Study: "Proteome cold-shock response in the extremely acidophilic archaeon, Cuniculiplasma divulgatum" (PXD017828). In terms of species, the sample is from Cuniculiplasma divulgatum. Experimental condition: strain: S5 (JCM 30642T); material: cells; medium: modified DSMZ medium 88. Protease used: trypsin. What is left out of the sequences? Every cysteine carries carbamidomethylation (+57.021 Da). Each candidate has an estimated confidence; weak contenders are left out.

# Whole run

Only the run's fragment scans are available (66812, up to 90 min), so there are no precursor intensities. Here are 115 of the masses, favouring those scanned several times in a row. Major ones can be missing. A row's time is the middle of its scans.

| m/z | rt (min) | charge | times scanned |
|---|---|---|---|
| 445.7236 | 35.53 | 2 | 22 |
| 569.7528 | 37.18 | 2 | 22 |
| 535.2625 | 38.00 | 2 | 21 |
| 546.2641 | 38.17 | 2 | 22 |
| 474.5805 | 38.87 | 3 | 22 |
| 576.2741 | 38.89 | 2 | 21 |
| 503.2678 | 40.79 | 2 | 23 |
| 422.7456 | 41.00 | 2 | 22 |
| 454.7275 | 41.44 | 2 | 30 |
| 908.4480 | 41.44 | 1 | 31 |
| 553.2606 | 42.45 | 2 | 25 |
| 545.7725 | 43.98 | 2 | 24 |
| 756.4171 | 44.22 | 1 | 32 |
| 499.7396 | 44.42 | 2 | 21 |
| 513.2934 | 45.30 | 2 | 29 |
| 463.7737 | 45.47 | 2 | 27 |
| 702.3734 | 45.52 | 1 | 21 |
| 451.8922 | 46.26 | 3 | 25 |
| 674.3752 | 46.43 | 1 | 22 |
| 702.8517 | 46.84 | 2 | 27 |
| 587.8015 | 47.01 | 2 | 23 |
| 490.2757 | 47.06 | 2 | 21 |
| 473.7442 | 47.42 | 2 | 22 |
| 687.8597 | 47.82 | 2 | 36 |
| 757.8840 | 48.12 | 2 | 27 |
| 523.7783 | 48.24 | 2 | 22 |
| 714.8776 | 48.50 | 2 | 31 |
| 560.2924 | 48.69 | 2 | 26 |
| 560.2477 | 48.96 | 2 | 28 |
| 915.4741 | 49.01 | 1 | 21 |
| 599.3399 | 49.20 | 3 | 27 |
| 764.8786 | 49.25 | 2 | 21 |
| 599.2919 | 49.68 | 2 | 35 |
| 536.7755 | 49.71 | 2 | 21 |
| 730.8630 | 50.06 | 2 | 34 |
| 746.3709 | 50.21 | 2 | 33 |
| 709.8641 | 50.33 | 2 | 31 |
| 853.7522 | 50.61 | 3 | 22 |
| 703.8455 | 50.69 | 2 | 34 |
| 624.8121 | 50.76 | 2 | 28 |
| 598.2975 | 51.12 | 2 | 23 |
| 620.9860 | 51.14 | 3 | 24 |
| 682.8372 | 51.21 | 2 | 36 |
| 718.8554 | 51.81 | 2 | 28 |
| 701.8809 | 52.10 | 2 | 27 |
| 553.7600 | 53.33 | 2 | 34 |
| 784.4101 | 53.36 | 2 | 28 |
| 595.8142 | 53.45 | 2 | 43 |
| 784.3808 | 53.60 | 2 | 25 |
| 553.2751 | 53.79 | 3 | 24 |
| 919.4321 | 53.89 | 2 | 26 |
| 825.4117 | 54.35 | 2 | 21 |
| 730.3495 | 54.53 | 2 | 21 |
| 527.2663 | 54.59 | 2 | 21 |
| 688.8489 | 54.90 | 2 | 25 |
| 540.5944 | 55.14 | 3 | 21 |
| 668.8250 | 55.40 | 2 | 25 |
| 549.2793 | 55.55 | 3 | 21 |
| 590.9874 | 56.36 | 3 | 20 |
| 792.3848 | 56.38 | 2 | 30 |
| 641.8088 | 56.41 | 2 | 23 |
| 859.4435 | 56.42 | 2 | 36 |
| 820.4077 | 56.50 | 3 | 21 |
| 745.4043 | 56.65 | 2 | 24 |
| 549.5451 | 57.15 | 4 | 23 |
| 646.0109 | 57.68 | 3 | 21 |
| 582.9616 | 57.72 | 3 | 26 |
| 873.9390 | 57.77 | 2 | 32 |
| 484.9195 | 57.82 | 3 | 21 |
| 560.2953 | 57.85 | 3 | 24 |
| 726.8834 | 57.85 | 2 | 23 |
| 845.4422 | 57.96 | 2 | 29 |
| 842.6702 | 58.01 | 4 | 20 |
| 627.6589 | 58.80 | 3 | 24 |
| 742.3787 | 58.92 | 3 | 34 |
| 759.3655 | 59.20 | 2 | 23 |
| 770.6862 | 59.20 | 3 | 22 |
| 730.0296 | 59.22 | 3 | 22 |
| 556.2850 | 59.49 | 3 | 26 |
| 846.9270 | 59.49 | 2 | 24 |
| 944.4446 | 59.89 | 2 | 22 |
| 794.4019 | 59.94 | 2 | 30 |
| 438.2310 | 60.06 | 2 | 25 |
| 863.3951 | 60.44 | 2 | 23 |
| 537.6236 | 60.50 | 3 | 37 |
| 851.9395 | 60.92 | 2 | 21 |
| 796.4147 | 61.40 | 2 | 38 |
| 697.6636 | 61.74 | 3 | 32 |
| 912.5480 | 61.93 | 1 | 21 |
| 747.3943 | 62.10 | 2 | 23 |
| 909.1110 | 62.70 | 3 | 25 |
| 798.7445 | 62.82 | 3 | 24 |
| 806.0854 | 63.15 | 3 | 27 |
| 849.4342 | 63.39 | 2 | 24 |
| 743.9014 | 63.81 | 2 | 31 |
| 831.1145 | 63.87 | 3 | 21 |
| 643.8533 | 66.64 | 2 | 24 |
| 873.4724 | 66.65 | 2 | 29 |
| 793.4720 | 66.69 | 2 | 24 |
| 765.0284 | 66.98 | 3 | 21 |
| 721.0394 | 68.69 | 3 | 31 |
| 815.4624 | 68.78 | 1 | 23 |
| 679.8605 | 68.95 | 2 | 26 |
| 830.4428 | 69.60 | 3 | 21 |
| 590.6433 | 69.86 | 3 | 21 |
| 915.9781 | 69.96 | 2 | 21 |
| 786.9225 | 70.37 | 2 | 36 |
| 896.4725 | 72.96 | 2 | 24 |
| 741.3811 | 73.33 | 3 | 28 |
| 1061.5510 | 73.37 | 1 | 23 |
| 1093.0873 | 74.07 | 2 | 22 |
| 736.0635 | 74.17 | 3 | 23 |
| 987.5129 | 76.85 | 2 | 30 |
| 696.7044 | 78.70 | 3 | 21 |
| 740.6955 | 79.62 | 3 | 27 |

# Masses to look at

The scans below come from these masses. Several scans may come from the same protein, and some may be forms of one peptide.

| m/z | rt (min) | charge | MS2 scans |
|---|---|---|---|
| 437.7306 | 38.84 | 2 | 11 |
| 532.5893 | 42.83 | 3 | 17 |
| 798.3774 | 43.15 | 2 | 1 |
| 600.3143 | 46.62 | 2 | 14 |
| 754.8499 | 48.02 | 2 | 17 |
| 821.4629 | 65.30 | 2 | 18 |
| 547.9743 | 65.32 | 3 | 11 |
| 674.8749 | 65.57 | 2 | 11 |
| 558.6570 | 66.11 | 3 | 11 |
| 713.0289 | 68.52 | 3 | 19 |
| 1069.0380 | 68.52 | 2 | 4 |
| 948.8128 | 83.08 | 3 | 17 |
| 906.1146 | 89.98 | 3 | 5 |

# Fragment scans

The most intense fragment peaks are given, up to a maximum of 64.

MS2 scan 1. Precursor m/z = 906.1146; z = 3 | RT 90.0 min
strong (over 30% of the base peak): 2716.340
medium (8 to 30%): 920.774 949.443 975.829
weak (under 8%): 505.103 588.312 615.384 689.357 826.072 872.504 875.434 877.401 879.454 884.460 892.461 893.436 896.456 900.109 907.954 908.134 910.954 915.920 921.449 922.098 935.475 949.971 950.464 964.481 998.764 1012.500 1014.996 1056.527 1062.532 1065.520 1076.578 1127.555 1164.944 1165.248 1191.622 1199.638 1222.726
Candidate: EIPTVENIQDTVESVLMETQIDGR
Certainty: low
From: Vitamin B12-dependent ribonucleotide reductase (CPM_1941, A0A1N5WV52), if the peptide is right
Peaks accounted for: 588.312 y5, 689.357 y6, 949.443 y8, 1062.532 y9, 910.954 y16++, 896.456 b8, 879.454 b8-NH3, 900.109 precursor-H2O+++, 2716.340 precursor

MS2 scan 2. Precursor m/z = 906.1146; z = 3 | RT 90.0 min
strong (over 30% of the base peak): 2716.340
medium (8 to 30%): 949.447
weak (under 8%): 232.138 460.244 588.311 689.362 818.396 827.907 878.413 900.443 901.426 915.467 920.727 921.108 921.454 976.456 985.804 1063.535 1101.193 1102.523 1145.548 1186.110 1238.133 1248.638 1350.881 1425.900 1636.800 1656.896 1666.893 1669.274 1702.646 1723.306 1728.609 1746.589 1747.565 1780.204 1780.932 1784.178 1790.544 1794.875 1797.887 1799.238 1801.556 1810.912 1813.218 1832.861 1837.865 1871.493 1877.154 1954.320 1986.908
Candidate: EIPTVENIQDTVESVLMETQIDGR
Certainty: fairly high
From: Vitamin B12-dependent ribonucleotide reductase (CPM_1941, A0A1N5WV52)
Peaks accounted for: 232.138 y2, 460.244 y4, 588.311 y5, 689.362 y6, 818.396 y7, 949.447 y8, 1248.638 y11, 1636.800 b15-H2O, 900.443 precursor-NH3+++, 2716.340 precursor

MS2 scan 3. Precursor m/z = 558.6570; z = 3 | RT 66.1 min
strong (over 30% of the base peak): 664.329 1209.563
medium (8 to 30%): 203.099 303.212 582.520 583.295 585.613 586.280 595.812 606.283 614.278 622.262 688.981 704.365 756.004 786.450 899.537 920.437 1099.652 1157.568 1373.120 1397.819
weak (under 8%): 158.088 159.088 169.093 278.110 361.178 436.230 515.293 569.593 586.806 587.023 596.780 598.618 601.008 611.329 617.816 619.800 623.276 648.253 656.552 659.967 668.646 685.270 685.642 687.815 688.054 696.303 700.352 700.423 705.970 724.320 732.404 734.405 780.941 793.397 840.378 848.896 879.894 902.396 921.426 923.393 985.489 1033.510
Candidate: IYNAISLISALPDKR
Certainty: fairly high
From: Valine--tRNA ligase (CSP5_0015, A0A1N5RZQ3)
Peaks accounted for: 303.212 y2, 515.293 y4, 786.450 y7, 899.537 y8, 1099.652 y10, 1397.819 y13, 780.941 y14++

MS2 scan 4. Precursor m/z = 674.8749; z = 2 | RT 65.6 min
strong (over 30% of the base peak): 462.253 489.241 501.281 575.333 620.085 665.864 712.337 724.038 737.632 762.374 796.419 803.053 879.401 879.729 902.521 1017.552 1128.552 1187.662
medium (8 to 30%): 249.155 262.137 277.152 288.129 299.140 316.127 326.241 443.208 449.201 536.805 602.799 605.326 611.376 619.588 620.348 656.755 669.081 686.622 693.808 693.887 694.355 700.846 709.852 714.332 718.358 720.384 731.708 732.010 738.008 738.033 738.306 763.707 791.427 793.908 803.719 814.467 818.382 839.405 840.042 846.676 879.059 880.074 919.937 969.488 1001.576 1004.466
Candidate: LYAPIAPFITDK
Certainty: fairly high
From: Valine--tRNA ligase (CSP5_0015, A0A1N5RZQ3)
Peaks accounted for: 262.137 y2, 720.384 y6, 791.427 y7, 501.281 y9++, 536.805 y10++, 277.152 b2, 605.326 y5-H2O, 249.155 a2, 665.864 precursor-H2O++

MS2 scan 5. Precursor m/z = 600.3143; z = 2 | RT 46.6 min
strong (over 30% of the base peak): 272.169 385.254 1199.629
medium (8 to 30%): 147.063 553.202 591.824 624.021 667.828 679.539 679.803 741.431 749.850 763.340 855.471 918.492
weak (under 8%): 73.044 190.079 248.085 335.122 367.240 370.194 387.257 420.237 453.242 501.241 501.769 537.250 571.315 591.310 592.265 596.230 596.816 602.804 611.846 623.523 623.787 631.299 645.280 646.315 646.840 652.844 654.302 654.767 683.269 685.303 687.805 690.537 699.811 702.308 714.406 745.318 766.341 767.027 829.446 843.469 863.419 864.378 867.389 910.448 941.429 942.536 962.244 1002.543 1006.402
Candidate: QEVEIITDPR
Certainty: fairly high
From: Valine--tRNA ligase (CSP5_0015, A0A1N5RZQ3)
Peaks accounted for: 272.169 y2, 714.406 y6, 843.469 y7, 942.536 y8, 910.448 b8-H2O, 591.310 precursor-H2O++, 1199.629 precursor

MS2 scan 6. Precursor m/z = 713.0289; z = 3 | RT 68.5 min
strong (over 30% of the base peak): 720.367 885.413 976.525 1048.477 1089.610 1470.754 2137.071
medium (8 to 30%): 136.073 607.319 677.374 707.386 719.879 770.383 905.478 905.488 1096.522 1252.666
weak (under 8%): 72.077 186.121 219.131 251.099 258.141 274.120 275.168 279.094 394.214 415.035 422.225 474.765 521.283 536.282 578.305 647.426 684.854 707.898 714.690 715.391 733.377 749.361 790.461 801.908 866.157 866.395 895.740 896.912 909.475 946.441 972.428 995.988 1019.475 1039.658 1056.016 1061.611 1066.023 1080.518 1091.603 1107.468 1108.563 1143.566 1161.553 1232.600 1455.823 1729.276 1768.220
Candidate: VANHVGVIDALYDYANFQK
Certainty: high
From: Vitamin B12-dependent ribonucleotide reductase (CPM_1941, A0A1N5WV52)
Peaks accounted for: 275.168 y2, 536.282 y4, 607.319 y5, 770.383 y6, 885.413 y7, 1048.477 y8, 1161.553 y9, 1232.600 y10, 521.283 b5, 578.305 b6, 677.374 b7, 790.461 b8, 905.488 b9, 976.525 b10, 1089.610 b11, 1252.666 b12, 995.988 b18++, 258.141 y2-NH3, 1143.566 y9-H2O, 1061.611 a11, 2137.071 precursor

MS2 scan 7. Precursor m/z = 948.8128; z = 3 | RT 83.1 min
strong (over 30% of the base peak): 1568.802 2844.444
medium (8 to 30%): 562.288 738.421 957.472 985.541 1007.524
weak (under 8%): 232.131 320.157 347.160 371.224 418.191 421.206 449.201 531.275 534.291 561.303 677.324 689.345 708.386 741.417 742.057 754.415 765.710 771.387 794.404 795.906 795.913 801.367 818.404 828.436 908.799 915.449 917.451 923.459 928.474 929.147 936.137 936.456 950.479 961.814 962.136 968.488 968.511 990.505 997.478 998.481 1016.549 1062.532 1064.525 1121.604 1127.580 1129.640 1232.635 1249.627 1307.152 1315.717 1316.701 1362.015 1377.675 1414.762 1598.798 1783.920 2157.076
Candidate: KEIPTVENIQDTVESVLMETQIDGR
Certainty: fairly high
From: Vitamin B12-dependent ribonucleotide reductase (CPM_1941, A0A1N5WV52)
Peaks accounted for: 689.345 y6, 818.404 y7, 1062.532 y9, 1377.675 y12, 371.224 b3, 1249.627 b22++, 1307.152 b23++, 801.367 y7-NH3, 1007.524 b9-NH3, 2844.444 precursor

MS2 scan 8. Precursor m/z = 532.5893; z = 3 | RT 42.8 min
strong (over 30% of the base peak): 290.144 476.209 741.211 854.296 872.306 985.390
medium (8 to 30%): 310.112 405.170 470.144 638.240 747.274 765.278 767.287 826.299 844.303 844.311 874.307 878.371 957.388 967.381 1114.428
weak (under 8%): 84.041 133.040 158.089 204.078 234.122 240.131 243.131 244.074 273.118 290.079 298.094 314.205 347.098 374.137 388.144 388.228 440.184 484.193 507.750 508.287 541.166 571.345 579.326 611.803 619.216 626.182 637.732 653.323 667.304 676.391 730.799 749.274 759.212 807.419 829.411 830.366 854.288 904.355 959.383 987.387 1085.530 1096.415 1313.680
Candidate: GSEEEKDEIAYVAR
Certainty: low
From: Valine--tRNA ligase (CSP5_0015, A0A1N5RZQ3), if the peptide is right
Peaks accounted for: 508.287 y4, 579.326 y5, 904.355 b8, 653.323 y11-NH3++, 667.304 b12-NH3++

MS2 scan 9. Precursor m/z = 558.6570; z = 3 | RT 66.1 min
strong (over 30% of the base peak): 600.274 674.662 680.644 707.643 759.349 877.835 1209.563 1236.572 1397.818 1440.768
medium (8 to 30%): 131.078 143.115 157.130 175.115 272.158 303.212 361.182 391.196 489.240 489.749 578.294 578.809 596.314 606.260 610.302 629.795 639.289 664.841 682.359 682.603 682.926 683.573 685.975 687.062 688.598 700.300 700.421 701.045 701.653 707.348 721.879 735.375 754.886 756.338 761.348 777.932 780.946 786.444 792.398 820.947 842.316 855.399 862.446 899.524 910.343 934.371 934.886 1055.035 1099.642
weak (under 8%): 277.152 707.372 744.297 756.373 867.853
The same precursor as scan 3 and at about the same time. Recurring here: that scan's y2, y7, y8, y10, y13 and y14++.
Candidate: IYNAISLISALPDKR
Certainty: fairly high
From: Valine--tRNA ligase (CSP5_0015, A0A1N5RZQ3)
Peaks accounted for: 303.212 y2, 786.444 y7, 899.524 y8, 1099.642 y10, 1397.818 y13, 780.946 y14++, 277.152 b2, 391.196 b3

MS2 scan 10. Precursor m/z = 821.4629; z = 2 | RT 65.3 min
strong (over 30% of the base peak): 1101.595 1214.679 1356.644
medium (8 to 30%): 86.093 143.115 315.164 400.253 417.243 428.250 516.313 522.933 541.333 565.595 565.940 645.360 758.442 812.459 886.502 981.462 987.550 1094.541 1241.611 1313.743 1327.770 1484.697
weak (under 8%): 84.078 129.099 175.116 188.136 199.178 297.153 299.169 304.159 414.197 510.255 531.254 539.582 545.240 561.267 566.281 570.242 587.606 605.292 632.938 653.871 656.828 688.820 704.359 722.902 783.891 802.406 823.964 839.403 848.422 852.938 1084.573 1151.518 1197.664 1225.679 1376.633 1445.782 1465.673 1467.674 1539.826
Candidate: ISNLLNTQIEVLER
Certainty: high
From: Vitamin B12-dependent ribonucleotide reductase (CPM_1941, A0A1N5WV52)
Peaks accounted for: 175.116 y1, 304.159 y2, 417.243 y3, 516.313 y4, 645.360 y5, 758.442 y6, 886.502 y7, 987.550 y8, 1101.595 y9, 1214.679 y10, 1327.770 y11, 315.164 b3, 428.250 b4, 541.333 b5, 1225.679 b11, 1084.573 y9-NH3, 1197.664 y10-NH3, 297.153 b3-H2O, 400.253 a4, 812.459 precursor-H2O++

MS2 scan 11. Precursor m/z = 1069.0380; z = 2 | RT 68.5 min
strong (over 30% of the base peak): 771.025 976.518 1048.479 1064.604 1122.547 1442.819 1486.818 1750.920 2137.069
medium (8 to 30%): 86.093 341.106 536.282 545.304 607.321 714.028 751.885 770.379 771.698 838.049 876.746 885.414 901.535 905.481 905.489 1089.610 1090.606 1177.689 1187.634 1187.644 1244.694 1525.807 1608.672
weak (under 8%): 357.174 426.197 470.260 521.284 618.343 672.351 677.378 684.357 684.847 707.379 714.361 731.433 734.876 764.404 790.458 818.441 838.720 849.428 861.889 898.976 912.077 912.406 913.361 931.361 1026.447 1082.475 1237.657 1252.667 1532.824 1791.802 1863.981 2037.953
The same neutral mass as scan 6, in a different charge state and at about the same time. The peaks in common include that scan's b10, b11, b12, y4, y5, y6, y7 and y8.
Candidate: VANHVGVIDALYDYANFQK
Certainty: high
From: Vitamin B12-dependent ribonucleotide reductase (CPM_1941, A0A1N5WV52)
Peaks accounted for: 536.282 y4, 607.321 y5, 770.379 y6, 885.414 y7, 1048.479 y8, 521.284 b5, 677.378 b7, 790.458 b8, 905.481 b9, 976.518 b10, 1089.610 b11, 545.304 b11++, 1252.667 b12, 684.357 b13++, 849.428 b16-H2O++, 2137.069 precursor, 1090.606 b11 13C

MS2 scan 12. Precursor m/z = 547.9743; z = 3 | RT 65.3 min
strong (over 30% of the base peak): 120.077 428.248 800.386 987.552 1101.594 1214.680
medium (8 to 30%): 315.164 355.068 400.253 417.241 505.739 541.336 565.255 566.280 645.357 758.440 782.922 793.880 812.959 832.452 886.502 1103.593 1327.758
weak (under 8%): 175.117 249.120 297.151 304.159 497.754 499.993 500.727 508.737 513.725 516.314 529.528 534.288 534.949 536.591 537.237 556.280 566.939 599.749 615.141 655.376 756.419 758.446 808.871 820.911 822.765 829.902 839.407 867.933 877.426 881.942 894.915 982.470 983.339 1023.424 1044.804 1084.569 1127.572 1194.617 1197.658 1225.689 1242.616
The same neutral mass as scan 10, in a different charge state and at about the same time. Shared peaks include scan 10's y4, y5, y6, y7, y8, y9, y10 and y11.
Candidate: ISNLLNTQIEVLER
Certainty: high
From: Vitamin B12-dependent ribonucleotide reductase (CPM_1941, A0A1N5WV52)
Peaks accounted for: 175.117 y1, 304.159 y2, 417.241 y3, 516.314 y4, 645.357 y5, 758.440 y6, 886.502 y7, 987.552 y8, 1101.594 y9, 1214.680 y10, 1327.758 y11, 315.164 b3, 428.248 b4, 541.336 b5, 655.376 b6, 756.419 b7, 1225.689 b11, 1084.569 y9-NH3, 1197.658 y10-NH3, 297.151 b3-H2O, 400.253 a4

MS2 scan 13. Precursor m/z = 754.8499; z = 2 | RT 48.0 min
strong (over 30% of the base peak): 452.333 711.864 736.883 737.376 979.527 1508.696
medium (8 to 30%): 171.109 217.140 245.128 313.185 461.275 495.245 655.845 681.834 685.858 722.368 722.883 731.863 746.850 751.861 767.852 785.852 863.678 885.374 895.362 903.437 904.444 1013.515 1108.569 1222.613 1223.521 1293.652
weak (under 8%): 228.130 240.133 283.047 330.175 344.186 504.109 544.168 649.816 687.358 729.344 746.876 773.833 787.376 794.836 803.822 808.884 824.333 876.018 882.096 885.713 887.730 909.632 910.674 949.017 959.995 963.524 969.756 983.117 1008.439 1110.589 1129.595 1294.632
Candidate: TAISQIEMEDSER
Certainty: fairly high
From: Valine--tRNA ligase (CSP5_0015, A0A1N5RZQ3)
Peaks accounted for: 895.362 y7, 1008.439 y8, 1223.521 y10, 1508.696 precursor

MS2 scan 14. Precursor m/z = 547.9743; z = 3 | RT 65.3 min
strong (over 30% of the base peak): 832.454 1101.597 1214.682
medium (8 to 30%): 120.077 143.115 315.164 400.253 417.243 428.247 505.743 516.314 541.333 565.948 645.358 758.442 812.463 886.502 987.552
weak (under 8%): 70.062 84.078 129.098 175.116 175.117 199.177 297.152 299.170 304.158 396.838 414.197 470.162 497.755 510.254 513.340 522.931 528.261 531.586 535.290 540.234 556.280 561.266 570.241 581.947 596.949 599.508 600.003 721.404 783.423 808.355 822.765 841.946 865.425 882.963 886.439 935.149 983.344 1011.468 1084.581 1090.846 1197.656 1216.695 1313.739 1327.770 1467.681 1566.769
The same precursor as scan 12 and at about the same time. The peaks in common include scan 12's y4, y5, y6, y7, y8, y9, y10 and y11.
Candidate: ISNLLNTQIEVLER
Certainty: high
From: Vitamin B12-dependent ribonucleotide reductase (CPM_1941, A0A1N5WV52)
Peaks accounted for: 175.117 y1, 304.158 y2, 417.243 y3, 516.314 y4, 645.358 y5, 758.442 y6, 886.502 y7, 987.552 y8, 1101.597 y9, 1214.682 y10, 1327.770 y11, 721.404 y12++, 315.164 b3, 428.247 b4, 541.333 b5, 1084.581 y9-NH3, 1197.656 y10-NH3, 297.152 b3-H2O, 400.253 a4, 513.340 a5

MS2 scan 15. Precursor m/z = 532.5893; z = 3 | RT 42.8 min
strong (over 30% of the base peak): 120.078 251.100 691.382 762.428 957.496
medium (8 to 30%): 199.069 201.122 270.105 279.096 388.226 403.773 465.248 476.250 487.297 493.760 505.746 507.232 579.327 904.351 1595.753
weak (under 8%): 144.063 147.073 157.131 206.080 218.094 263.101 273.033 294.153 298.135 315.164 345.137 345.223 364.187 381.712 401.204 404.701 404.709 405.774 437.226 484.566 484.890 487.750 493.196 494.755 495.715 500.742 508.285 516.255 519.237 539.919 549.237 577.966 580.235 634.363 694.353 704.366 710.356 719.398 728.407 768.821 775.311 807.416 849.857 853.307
Candidate: GSEEEKDEIAYVAR
Certainty: fairly high
From: Valine--tRNA ligase (CSP5_0015, A0A1N5RZQ3)
Peaks accounted for: 345.223 y3, 508.285 y4, 579.327 y5, 775.311 b7, 904.351 b8, 1595.753 precursor

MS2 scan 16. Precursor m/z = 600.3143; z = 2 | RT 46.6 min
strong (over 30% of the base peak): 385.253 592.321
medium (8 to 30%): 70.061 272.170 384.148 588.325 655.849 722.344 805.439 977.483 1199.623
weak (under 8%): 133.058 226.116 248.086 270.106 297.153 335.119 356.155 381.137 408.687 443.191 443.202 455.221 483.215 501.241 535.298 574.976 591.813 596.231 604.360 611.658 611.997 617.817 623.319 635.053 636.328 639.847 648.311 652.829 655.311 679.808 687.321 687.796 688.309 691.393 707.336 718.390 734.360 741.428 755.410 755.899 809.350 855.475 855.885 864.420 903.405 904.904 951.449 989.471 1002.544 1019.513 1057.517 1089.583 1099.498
Candidate: QEVEIITDPR
Certainty: low
From: Valine--tRNA ligase (CSP5_0015, A0A1N5RZQ3), if the peptide is right
Peaks accounted for: 272.170 y2, 591.813 precursor-NH3++, 1199.623 precursor

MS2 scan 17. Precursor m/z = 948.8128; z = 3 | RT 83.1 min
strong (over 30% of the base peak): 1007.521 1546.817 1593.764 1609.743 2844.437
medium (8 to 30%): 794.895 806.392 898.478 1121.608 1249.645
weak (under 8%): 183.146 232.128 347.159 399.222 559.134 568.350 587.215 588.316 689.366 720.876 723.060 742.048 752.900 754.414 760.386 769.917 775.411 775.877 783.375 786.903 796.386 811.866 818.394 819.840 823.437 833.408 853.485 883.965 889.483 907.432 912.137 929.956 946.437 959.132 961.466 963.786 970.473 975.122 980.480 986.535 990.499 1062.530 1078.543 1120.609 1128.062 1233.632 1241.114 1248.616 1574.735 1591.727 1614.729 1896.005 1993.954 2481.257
Same precursor as scan 7 and at about the same time. Recurring here: that scan's b22++, y7 and y9.
Candidate: KEIPTVENIQDTVESVLMETQIDGR
Certainty: fairly high
From: Vitamin B12-dependent ribonucleotide reductase (CPM_1941, A0A1N5WV52)
Peaks accounted for: 588.316 y5, 689.366 y6, 818.394 y7, 1062.530 y9, 1248.616 y11, 399.222 b7++, 1896.005 b17, 1078.543 b19++, 1249.645 b22++, 1007.521 b9-NH3, 833.408 b15-H2O++, 2481.257 b22-NH3, 1241.114 b22-NH3++, 2844.437 precursor

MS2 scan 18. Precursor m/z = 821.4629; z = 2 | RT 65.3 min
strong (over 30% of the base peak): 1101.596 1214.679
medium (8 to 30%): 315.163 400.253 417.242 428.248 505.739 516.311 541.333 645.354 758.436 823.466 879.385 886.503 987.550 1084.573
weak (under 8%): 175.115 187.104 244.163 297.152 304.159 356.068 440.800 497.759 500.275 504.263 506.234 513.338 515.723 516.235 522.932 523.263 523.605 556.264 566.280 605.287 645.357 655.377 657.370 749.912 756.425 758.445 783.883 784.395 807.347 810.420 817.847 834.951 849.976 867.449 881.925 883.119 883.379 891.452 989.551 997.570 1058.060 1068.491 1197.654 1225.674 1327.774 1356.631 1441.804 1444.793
The same precursor as scan 10 and at about the same time. The peaks in common include scan 10's y4, y5, y6, y7, y8, y9, y10 and y11.
Candidate: ISNLLNTQIEVLER
Certainty: high
From: Vitamin B12-dependent ribonucleotide reductase (CPM_1941, A0A1N5WV52)
Peaks accounted for: 175.115 y1, 304.159 y2, 417.242 y3, 516.311 y4, 645.357 y5, 758.445 y6, 886.503 y7, 987.550 y8, 1101.596 y9, 1214.679 y10, 1327.774 y11, 1441.804 y12, 315.163 b3, 428.248 b4, 541.333 b5, 655.377 b6, 756.425 b7, 997.570 b9, 1225.674 b11, 1084.573 y9-NH3, 1197.654 y10-NH3, 297.152 b3-H2O, 867.449 b8-NH3, 400.253 a4, 513.338 a5

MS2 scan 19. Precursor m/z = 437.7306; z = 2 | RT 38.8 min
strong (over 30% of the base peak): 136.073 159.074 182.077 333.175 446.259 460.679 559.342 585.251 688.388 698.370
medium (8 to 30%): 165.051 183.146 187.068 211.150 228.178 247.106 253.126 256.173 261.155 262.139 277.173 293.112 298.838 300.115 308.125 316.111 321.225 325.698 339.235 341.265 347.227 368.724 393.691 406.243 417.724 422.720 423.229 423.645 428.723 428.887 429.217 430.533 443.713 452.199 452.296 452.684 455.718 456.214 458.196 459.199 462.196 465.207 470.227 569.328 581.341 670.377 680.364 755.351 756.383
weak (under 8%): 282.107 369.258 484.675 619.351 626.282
Candidate: DAEILADK
Certainty: high
From: Vitamin B12-dependent ribonucleotide reductase (CPM_1941, A0A1N5WV52)
Peaks accounted for: 262.139 y2, 333.175 y3, 446.259 y4, 559.342 y5, 688.388 y6, 316.111 b3, 670.377 y6-H2O, 159.074 a2, 428.723 precursor-H2O++, 429.217 precursor-NH3++

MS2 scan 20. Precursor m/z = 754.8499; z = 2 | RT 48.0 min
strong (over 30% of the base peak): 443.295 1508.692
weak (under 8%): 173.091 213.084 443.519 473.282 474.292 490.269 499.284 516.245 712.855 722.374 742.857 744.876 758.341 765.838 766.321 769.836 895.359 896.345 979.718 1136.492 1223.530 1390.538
Candidate: TAISQIEMEDSER
Certainty: fairly high
From: Valine--tRNA ligase (CSP5_0015, A0A1N5RZQ3)
Peaks accounted for: 895.359 y7, 1136.492 y9, 1223.530 y10, 173.091 b2, 1508.692 precursor

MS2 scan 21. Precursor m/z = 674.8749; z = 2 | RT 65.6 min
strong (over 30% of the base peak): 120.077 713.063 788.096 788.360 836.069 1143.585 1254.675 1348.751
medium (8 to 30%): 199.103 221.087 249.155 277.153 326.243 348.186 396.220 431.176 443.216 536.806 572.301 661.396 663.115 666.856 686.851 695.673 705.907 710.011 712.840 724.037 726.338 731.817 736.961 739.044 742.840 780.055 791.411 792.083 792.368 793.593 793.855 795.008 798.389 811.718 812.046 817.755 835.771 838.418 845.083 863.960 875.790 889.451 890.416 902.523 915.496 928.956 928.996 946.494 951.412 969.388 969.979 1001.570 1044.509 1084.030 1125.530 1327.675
Candidate: LYAPIAPFITDK
Certainty: fairly high
From: Valine--tRNA ligase (CSP5_0015, A0A1N5RZQ3)
Peaks accounted for: 396.220 y7++, 1001.570 y9, 536.806 y10++, 277.153 b2, 1348.751 precursor

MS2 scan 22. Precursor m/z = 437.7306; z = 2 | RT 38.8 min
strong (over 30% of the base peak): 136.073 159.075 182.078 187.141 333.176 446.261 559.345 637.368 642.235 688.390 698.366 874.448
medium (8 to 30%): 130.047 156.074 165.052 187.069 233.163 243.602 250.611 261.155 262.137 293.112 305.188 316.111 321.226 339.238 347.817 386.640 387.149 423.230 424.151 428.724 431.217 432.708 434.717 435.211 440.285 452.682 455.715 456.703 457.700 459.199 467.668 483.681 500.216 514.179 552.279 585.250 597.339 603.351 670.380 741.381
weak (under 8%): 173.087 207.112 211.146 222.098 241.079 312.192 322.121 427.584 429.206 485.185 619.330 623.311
Same precursor as scan 19 and at about the same time. Recurring here: scan 19's b3, y2, y3, y4, y5 and y6.
Candidate: DAEILADK
Certainty: high
From: Vitamin B12-dependent ribonucleotide reductase (CPM_1941, A0A1N5WV52)
Peaks accounted for: 262.137 y2, 333.176 y3, 446.261 y4, 559.345 y5, 688.390 y6, 187.069 b2, 316.111 b3, 429.206 b4, 670.380 y6-H2O, 159.075 a2, 428.724 precursor-H2O++, 874.448 precursor

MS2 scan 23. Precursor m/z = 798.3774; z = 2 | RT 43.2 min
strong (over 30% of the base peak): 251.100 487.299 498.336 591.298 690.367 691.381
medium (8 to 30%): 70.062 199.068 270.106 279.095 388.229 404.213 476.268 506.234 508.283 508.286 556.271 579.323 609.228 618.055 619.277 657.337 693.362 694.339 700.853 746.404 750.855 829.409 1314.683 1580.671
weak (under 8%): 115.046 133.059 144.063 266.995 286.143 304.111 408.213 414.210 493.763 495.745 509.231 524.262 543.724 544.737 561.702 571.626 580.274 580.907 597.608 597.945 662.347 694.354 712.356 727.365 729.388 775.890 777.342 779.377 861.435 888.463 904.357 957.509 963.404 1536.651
Same neutral mass as scan 15, at another charge and at about the same time. Shared peaks include scan 15's b8, y4 and y5.
Candidate: GSEEEKDEIAYVAR
Certainty: low
From: Valine--tRNA ligase (CSP5_0015, A0A1N5RZQ3), if the peptide is right
Peaks accounted for: 508.286 y4, 579.323 y5, 904.357 b8, 509.231 b9++, 544.737 b10++

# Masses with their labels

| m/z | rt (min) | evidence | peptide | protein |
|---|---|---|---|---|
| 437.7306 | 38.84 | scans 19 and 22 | DAEILADK | Vitamin B12-dependent ribonucleotide reductase (A0A1N5WV52) |
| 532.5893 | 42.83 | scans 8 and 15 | GSEEEKDEIAYVAR | Valine--tRNA ligase (A0A1N5RZQ3) |
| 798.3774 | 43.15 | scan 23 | GSEEEKDEIAYVAR (uncertain) | Valine--tRNA ligase (A0A1N5RZQ3), if the peptide is right |
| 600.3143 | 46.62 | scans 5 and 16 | QEVEIITDPR | Valine--tRNA ligase (A0A1N5RZQ3) |
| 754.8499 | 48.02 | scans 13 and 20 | TAISQIEMEDSER | Valine--tRNA ligase (A0A1N5RZQ3) |
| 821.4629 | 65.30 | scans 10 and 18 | ISNLLNTQIEVLER | Vitamin B12-dependent ribonucleotide reductase (A0A1N5WV52) |
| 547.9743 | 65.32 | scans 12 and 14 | ISNLLNTQIEVLER | Vitamin B12-dependent ribonucleotide reductase (A0A1N5WV52) |
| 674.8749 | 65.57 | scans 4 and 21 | LYAPIAPFITDK | Valine--tRNA ligase (A0A1N5RZQ3) |
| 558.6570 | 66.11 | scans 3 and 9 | IYNAISLISALPDKR | Valine--tRNA ligase (A0A1N5RZQ3) |
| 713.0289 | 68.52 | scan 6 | VANHVGVIDALYDYANFQK | Vitamin B12-dependent ribonucleotide reductase (A0A1N5WV52) |
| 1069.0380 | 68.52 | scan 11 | VANHVGVIDALYDYANFQK | Vitamin B12-dependent ribonucleotide reductase (A0A1N5WV52) |
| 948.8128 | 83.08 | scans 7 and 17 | KEIPTVENIQDTVESVLMETQIDGR | Vitamin B12-dependent ribonucleotide reductase (A0A1N5WV52) |
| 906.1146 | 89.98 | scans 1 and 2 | EIPTVENIQDTVESVLMETQIDGR | Vitamin B12-dependent ribonucleotide reductase (A0A1N5WV52) |

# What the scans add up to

- Scans 2, 6, 7, 10, 11, 12, 14, 17, 18, 19 and 22: 5 peptides of Vitamin B12-dependent ribonucleotide reductase (CPM_1941, A0A1N5WV52). These scans cover residues 38-45, 54-78, 144-162 and 173-186 of its 783 residues. Scan 1 may belong here too.
- Scans 3, 4, 5, 9, 13, 15, 20 and 21: 5 peptides of Valine--tRNA ligase (CSP5_0015, A0A1N5RZQ3). These scans cover residues 177-189, 246-255, 575-589, 651-664 and 673-684 of its 781 residues. Scans 8, 16 and 23 may belong here too.